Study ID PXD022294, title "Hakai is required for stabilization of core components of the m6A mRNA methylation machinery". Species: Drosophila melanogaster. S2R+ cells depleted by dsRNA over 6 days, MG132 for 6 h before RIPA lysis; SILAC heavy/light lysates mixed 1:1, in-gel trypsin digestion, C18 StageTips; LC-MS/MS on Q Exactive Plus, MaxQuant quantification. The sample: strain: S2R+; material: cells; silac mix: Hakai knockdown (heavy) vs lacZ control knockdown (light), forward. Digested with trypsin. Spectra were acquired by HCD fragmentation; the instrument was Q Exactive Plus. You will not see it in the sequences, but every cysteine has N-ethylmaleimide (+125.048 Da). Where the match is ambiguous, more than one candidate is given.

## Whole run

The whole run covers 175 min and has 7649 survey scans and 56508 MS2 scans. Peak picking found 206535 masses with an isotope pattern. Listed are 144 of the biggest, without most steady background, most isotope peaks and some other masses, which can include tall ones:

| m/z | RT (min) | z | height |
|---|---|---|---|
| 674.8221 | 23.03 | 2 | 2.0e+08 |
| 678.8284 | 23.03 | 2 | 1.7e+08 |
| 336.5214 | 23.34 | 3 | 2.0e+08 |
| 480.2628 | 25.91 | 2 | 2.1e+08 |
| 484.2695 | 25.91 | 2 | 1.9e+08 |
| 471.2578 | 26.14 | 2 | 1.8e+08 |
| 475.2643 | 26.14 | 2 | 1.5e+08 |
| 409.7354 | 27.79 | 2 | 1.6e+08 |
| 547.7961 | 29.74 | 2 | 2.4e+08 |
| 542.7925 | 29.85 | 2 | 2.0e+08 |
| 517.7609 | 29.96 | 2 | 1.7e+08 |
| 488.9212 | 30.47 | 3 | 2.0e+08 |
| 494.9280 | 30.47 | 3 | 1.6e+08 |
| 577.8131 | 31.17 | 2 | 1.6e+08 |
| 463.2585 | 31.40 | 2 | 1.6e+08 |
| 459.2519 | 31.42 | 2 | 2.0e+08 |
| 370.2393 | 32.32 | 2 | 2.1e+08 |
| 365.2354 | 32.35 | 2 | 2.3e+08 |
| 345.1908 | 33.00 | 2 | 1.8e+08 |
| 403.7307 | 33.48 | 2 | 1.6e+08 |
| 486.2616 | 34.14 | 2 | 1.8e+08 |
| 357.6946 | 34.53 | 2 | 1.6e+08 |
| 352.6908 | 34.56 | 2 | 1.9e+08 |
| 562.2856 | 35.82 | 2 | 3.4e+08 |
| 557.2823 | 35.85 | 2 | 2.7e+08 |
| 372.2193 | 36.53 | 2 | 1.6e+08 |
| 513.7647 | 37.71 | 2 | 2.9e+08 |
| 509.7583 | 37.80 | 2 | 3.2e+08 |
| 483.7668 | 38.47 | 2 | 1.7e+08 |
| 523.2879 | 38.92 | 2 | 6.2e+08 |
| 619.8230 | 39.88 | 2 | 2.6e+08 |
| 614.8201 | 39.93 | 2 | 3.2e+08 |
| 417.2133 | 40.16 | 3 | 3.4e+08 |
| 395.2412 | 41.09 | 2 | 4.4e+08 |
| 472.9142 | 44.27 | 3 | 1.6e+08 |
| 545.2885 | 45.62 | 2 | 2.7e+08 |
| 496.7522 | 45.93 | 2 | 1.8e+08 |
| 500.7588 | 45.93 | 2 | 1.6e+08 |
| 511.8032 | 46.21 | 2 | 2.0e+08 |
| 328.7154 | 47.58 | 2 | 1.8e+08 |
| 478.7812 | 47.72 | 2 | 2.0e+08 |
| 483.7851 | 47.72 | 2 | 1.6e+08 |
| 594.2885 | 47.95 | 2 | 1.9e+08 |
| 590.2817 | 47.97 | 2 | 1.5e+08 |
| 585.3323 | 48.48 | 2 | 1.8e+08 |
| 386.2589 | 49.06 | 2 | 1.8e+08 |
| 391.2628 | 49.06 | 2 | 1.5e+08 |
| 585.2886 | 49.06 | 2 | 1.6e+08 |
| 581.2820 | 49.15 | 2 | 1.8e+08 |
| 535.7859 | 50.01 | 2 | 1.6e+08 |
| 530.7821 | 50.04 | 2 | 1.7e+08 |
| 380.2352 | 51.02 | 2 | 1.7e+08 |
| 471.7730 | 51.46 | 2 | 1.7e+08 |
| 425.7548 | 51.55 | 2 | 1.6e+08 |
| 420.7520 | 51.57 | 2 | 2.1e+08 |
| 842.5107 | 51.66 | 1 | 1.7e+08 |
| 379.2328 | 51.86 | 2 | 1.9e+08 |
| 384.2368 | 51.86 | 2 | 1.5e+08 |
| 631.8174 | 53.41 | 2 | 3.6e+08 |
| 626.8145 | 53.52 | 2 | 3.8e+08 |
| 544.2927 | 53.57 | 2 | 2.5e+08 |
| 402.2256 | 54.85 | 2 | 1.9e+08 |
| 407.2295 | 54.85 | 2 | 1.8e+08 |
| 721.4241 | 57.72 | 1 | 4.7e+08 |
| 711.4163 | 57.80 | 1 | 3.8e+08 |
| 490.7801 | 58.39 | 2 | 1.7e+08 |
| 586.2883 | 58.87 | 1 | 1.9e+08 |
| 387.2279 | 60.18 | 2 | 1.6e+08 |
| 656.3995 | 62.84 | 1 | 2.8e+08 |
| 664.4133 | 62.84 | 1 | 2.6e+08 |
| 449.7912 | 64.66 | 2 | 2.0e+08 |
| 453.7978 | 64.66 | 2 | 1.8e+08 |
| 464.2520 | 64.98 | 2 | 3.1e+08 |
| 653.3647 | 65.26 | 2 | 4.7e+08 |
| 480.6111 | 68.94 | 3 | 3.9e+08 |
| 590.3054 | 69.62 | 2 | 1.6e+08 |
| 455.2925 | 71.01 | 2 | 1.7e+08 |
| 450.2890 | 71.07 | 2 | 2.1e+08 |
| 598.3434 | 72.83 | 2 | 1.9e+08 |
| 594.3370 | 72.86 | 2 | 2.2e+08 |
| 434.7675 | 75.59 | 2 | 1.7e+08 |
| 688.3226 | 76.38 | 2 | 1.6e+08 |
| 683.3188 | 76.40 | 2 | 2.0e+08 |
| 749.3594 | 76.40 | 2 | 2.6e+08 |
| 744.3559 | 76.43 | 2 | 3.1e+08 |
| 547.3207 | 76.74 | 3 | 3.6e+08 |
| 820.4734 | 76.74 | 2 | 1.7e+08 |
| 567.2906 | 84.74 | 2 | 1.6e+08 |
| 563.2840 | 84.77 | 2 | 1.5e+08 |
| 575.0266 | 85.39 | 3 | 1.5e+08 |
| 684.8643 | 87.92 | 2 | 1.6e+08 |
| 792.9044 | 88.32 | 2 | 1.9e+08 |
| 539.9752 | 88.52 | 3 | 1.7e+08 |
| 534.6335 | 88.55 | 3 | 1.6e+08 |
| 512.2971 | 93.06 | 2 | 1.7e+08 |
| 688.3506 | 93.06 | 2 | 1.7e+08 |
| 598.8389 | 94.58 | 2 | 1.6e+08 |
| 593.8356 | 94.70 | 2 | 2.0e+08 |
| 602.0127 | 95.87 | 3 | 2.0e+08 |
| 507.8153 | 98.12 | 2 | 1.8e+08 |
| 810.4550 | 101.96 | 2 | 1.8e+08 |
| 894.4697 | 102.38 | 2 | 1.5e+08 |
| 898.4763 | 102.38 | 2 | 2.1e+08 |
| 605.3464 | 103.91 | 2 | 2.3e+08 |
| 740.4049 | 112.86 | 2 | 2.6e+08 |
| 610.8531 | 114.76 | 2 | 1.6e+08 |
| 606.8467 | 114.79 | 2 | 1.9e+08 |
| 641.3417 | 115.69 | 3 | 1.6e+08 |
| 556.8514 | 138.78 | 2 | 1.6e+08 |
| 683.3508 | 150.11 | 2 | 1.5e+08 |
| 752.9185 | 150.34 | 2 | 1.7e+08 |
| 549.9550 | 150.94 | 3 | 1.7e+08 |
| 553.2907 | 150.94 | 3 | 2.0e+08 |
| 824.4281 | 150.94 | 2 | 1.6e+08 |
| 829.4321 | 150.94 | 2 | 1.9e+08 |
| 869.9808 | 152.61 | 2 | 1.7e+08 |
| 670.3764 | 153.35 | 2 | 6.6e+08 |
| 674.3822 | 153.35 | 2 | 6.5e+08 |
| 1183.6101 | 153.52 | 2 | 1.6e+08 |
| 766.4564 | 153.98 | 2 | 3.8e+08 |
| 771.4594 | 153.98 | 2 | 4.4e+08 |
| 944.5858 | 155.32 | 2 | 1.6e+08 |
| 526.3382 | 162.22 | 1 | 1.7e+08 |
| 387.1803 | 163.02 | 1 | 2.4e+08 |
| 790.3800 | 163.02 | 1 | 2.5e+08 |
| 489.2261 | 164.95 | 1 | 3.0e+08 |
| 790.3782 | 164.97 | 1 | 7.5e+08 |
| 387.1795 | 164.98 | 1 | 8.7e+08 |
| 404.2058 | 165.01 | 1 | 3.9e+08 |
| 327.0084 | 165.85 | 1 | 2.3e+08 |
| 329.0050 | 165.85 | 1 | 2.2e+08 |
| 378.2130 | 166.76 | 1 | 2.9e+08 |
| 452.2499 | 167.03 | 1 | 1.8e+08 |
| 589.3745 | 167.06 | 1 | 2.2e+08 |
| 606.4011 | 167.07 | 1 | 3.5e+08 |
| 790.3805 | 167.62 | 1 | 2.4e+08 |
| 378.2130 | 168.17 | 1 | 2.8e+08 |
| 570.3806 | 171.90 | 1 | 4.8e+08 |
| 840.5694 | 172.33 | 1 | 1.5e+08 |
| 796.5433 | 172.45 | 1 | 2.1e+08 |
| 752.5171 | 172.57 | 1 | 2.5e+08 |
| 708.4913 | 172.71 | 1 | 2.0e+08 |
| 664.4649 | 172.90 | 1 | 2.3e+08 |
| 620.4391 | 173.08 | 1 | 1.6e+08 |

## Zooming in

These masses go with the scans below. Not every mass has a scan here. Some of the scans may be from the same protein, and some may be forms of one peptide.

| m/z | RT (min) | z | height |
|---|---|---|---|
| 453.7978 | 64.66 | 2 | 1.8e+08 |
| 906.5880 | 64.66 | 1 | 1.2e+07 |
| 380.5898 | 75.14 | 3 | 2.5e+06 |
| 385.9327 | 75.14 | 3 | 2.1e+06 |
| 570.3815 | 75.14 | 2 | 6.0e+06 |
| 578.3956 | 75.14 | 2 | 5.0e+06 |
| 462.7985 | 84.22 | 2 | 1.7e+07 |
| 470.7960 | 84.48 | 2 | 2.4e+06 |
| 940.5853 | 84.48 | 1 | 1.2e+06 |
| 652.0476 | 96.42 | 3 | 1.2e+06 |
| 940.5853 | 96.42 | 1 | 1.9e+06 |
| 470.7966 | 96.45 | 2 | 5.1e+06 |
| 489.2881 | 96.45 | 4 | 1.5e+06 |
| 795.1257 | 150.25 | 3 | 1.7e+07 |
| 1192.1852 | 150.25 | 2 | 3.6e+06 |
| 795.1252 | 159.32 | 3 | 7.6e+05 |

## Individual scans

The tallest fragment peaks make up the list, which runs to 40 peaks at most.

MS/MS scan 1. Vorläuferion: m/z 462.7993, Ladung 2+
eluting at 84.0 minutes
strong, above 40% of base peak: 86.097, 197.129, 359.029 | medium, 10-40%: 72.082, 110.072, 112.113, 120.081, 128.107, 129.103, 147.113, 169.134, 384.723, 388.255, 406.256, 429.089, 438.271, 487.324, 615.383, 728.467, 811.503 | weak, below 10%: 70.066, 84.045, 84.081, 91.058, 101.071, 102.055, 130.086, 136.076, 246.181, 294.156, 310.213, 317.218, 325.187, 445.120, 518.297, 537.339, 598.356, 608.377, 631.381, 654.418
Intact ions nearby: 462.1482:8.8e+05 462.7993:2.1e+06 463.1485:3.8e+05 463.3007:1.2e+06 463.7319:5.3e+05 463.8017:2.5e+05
Top hit: not identified

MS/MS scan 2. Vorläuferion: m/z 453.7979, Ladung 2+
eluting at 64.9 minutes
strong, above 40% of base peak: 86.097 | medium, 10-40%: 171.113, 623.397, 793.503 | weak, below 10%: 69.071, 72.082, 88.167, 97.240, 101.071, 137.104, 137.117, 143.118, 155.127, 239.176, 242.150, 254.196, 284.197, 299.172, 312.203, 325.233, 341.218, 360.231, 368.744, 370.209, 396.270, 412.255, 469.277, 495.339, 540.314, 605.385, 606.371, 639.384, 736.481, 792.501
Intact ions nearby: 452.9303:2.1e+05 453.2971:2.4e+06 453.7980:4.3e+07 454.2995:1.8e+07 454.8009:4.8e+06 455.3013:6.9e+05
Top hit: IGLQVAAVK(+8) (very strong, 99%)
Peak labels:
72.082	imm V
86.097	imm L/I
101.071	imm Q
137.117	y1-H2O
143.118	a2
155.127	y1
171.113	b2
242.150	internal LQ
254.196	y2
284.197	b3
299.172	internal GLQ
312.203	y6++
325.233	y3
341.218	internal LQV
360.231	y7-NH3++
368.744	y7++
370.209	internal QVAA
396.270	y4
412.255	b4
495.339	y5
606.371	y6-NH3
623.397	y6
736.481	y7
793.503	y8

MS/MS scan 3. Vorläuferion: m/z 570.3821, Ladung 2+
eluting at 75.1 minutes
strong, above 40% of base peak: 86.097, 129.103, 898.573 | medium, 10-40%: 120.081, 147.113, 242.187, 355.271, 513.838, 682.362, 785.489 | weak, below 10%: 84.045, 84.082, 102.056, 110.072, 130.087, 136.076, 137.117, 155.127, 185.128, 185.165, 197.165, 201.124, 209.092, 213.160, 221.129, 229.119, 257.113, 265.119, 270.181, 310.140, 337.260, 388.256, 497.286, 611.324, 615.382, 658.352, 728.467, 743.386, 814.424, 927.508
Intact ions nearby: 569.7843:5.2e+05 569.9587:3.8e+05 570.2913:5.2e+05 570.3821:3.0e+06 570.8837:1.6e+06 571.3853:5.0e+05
Top hit: LKIGLQVAAVK (very strong, 99%)
Peak labels:
84.045	imm Q-NH3
84.082	imm K-NH3
86.097	imm L/I
129.103	y1-H2O
130.087	y1-NH3
147.113	y1
242.187	b2
337.260	b3-H2O
355.271	b3
388.256	y4
513.838	y10++
615.382	y6
728.467	y7
785.489	y8
898.573	y9

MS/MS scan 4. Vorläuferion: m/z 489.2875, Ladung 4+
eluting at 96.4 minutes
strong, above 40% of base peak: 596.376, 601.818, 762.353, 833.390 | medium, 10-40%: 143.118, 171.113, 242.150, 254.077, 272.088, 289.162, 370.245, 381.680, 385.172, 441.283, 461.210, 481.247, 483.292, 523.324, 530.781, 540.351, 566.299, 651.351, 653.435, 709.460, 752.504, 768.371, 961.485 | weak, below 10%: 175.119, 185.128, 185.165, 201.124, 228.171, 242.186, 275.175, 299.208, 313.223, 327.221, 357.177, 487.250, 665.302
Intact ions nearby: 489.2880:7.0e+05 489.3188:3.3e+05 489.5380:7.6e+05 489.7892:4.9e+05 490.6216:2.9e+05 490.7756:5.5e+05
Top hit: LKIGLQVAAVKAPGFGDNR (strong, 95%)
Peak labels:
143.118	internal IG-CO
171.113	internal IG
175.119	y1
228.171	internal VK
242.150	internal LQ
242.186	b2
289.162	y2
299.208	internal KIG
327.221	b6++
370.245	internal AAVK
381.680	y7++
461.210	y4
481.247	y9++
530.781	y10++
566.299	y11++
601.818	y12++
651.351	y13++
653.435	b6
665.302	y6
752.504	b7
762.353	y7
833.390	y8
961.485	y9

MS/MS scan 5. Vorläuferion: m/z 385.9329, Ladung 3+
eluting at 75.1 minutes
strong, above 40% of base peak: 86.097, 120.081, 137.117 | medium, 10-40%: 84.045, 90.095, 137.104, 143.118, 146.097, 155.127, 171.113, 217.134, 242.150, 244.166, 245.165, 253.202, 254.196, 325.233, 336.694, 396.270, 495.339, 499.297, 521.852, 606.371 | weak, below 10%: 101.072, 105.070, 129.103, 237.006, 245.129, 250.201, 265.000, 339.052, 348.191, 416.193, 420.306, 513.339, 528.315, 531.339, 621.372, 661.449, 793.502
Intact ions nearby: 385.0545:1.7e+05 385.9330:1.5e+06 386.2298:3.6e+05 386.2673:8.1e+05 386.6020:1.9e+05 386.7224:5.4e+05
Relative to scan 2, the neutral mass is about 249.20 Da heavier. Recurring here: scan 2's y1, y2, y3, y4, y5 and y8. Shifted by that mass: scan 2's b2 to 420.306 (b4 here), b4 to 661.449 (b6 here).
Top hit: LK(+8)IGLQVAAVK(+8) (very strong, 99%)
Peak labels:
84.045	imm Q-NH3
86.097	imm L/I
101.072	imm Q
137.117	y1-H2O
143.118	internal IG-CO
155.127	y1
171.113	internal IG
242.150	internal LQ
250.201	b2
254.196	y2
325.233	y3
396.270	y4
420.306	b4
495.339	y5
513.339	y10-NH3++
521.852	y10++
606.371	y6-NH3
661.449	b6
793.502	y8

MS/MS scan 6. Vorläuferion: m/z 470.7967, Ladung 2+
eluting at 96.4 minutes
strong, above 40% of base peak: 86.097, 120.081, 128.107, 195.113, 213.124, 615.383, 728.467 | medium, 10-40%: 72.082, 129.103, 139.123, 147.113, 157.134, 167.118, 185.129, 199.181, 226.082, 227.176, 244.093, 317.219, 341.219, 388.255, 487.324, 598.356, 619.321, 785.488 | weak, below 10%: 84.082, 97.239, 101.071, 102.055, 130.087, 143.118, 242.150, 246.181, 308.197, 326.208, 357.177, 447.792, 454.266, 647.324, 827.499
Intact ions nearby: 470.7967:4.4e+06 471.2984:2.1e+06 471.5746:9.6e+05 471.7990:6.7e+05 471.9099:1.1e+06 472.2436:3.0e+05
Against scan 3, this peptide measures about 199.17 Da lighter. The peaks in common include that scan's y1, y4, y6, y7 and y8.
Top hit: (ac)-IGLQVAAVK (strong, 85%)
Peak labels:
72.082	imm V
84.082	imm K-NH3
86.097	imm L/I
101.071	imm Q
128.107	a1
129.103	y1-H2O
130.087	y1-NH3
147.113	y1
185.129	a2
195.113	b2-H2O
213.124	b2
242.150	internal LQ
246.181	y2
308.197	y6++
317.219	y3
326.208	b3
341.219	internal LQV
388.255	y4
454.266	b4
487.324	y5
598.356	y6-NH3
615.383	y6
728.467	y7
785.488	y8

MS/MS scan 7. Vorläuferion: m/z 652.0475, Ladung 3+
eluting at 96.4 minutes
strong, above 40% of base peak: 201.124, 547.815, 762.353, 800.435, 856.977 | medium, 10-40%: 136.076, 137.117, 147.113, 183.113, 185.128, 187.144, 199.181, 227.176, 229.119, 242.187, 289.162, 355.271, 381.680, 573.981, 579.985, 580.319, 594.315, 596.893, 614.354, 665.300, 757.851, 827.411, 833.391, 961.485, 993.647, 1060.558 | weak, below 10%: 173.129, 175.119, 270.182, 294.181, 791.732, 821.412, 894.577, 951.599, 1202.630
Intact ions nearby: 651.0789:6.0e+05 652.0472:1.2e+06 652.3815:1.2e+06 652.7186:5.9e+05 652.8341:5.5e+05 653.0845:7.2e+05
The same neutral mass as scan 4, at another charge and at about the same time. The peaks in common include scan 4's b2, y1, y2, y6, y7, y7++, y8 and y9.
Top hit: LKIGLQVAAVKAPGFGDNR (very strong, 99%)
Peak labels:
175.119	y1
242.187	b2
289.162	y2
355.271	b3
381.680	y7++
596.893	b12++
614.354	y18+++
665.300	y6
762.353	y7
800.435	y16++
833.391	y8
856.977	y17++
894.577	b9
961.485	y9
993.647	b10
1060.558	y10
1202.630	y12

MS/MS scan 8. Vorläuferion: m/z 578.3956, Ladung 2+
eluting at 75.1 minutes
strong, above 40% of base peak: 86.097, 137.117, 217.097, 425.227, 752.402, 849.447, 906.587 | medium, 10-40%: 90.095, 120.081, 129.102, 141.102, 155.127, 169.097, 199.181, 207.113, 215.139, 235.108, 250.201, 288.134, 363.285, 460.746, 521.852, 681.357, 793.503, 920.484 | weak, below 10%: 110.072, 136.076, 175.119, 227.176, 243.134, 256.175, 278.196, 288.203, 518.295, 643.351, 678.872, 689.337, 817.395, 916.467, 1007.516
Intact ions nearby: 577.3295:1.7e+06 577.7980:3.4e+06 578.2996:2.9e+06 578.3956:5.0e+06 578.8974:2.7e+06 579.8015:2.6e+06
Same neutral mass as scan 5, in a different charge state and at about the same time. Shared peaks include scan 5's b2, y1, y8 and y10++.
Top hit: LK(+8)IGLQVAAVK(+8) (moderate, 65%)
Peak labels:
86.097	imm L/I
137.117	y1-H2O
155.127	y1
250.201	b2
363.285	b3
521.852	y10++
793.503	y8
906.587	y9

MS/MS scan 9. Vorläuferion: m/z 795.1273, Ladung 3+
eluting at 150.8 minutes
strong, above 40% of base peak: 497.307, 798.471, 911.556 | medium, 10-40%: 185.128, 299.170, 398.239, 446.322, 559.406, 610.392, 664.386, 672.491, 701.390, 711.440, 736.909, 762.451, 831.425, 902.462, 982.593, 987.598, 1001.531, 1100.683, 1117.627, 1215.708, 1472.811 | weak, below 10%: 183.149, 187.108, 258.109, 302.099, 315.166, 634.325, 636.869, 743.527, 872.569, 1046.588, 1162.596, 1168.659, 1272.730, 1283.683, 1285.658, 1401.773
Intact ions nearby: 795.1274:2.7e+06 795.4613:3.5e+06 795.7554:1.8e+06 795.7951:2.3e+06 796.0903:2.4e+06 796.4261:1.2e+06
Top hit: K(+8)PLVIIAEDIDGEALSTLVVNR(+10) (very strong, 99%)
Peak labels:
185.128	y1
258.109	internal GEA
299.170	y2
302.099	internal DGE
398.239	y3
446.322	b4
497.307	y4
559.406	b5
610.392	y5
636.869	b12++
672.491	b6
701.390	b13++
711.440	y6
736.909	b14++
743.527	b7
798.471	y7
872.569	b8
911.556	y8
982.593	y9
987.598	b9
1100.683	b10
1168.659	y11
1215.708	b11
1272.730	b12
1283.683	y12
1401.773	b13
1472.811	b14

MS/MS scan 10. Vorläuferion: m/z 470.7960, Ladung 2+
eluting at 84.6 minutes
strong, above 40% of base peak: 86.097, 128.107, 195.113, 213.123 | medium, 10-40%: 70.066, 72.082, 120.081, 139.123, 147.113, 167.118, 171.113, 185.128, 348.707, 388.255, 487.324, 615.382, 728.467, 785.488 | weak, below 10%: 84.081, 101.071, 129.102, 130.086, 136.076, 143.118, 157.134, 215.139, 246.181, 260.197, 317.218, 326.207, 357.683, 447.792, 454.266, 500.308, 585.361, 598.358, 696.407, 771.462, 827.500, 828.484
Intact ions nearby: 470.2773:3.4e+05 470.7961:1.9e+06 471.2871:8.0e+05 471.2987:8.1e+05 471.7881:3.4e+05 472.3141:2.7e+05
Same precursor as scan 6, but 12 min earlier. Shared peaks include that scan's y1, y2, y3, y4, y5, y6, y7 and y8.
Top hit: (ac)-IGLQVAAVK (strong, 85%)
Peak labels:
72.082	imm V
84.081	imm K-NH3
86.097	imm L/I
101.071	imm Q
128.107	a1
129.102	y1-H2O
130.086	y1-NH3
143.118	internal GL-CO
147.113	y1
171.113	internal GL
185.128	a2
195.113	b2-H2O
213.123	b2
246.181	y2
317.218	y3
326.207	b3
388.255	y4
454.266	b4
487.324	y5
598.358	y6-NH3
615.382	y6
728.467	y7
785.488	y8

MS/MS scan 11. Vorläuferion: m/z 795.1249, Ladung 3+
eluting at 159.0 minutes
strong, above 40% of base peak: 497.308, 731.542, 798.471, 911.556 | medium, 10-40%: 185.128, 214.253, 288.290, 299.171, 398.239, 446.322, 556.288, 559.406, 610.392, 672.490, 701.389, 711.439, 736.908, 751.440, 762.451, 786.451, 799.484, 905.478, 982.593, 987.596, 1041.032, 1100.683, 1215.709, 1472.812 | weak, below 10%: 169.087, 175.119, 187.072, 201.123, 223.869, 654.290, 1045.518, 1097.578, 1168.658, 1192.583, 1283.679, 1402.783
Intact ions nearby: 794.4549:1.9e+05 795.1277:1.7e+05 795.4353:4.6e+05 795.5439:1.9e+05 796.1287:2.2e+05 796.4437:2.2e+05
Same precursor as scan 9, but 8 min later. Recurring here: scan 9's y4, y5, y6, y7, y8, y9, y11 and y12.
Top hit: K(+8)PLVIIAEDIDGEALSTLVVNR(+10) (very strong, 99%)
Peak labels:
185.128	y1
187.072	internal GE
201.123	internal LS
299.171	y2
398.239	y3
446.322	b4
497.308	y4
559.406	b5
610.392	y5
672.490	b6
701.389	b13++
711.439	y6
736.908	b14++
798.471	y7
911.556	y8
982.593	y9
987.596	b9
1100.683	b10
1168.658	y11
1215.709	b11
1283.679	y12
1472.812	b14

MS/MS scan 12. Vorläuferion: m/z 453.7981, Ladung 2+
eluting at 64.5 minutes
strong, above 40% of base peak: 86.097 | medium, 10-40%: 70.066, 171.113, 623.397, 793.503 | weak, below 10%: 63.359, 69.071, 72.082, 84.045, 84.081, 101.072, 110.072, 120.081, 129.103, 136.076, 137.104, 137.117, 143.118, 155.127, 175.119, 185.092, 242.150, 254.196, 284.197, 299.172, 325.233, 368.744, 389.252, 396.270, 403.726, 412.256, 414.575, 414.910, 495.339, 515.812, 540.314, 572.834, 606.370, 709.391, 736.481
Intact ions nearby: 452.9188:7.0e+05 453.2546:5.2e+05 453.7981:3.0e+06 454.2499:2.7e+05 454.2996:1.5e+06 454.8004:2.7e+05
The same precursor as scan 2 and at about the same time. Recurring here: scan 2's y2, y3, y4, y5, y6, y7, y7++ and y8.
Top hit: IGLQVAAVK(+8) (very strong, 99%)
Peak labels:
72.082	imm V
84.045	imm Q-NH3
86.097	imm L/I
101.072	imm Q
137.117	y1-H2O
143.118	a2
155.127	y1
171.113	b2
242.150	internal LQ
254.196	y2
284.197	b3
299.172	internal GLQ
325.233	y3
368.744	y7++
396.270	y4
412.256	b4
495.339	y5
606.370	y6-NH3
623.397	y6
736.481	y7
793.503	y8

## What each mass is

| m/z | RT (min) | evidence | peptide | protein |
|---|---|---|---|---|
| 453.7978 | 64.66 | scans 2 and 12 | IGLQVAAVK(+8) | Hsp60A |
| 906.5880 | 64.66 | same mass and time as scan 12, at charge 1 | IGLQVAAVK(+8) | Hsp60A |
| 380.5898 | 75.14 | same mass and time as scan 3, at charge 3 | LKIGLQVAAVK | Hsp60A |
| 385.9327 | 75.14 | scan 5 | LK(+8)IGLQVAAVK(+8) | Hsp60A |
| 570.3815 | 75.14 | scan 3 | LKIGLQVAAVK | Hsp60A |
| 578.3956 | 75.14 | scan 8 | LK(+8)IGLQVAAVK(+8) (uncertain) | Hsp60A, if the peptide is right |
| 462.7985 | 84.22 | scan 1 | not assigned | - |
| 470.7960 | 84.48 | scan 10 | (ac)-IGLQVAAVK | Hsp60A |
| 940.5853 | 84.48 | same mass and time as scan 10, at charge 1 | (ac)-IGLQVAAVK | Hsp60A |
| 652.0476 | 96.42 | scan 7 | LKIGLQVAAVKAPGFGDNR | Hsp60A |
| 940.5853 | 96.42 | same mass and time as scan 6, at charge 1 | (ac)-IGLQVAAVK | Hsp60A |
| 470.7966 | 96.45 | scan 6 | (ac)-IGLQVAAVK | Hsp60A |
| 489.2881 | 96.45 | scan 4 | LKIGLQVAAVKAPGFGDNR | Hsp60A |
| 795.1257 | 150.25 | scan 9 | K(+8)PLVIIAEDIDGEALSTLVVNR(+10) | Hsp60A |
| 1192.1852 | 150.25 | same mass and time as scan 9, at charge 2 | K(+8)PLVIIAEDIDGEALSTLVVNR(+10) | Hsp60A |
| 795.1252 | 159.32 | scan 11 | K(+8)PLVIIAEDIDGEALSTLVVNR(+10) | Hsp60A |

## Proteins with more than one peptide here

- Scans 2, 3, 4, 5, 6, 7, 9, 10, 11 and 12: 4 peptides of Heat shock protein 60A (Hsp60A, O02649). These scans cover residues 265-305 of its 573 residues. Scan 8 may belong here too.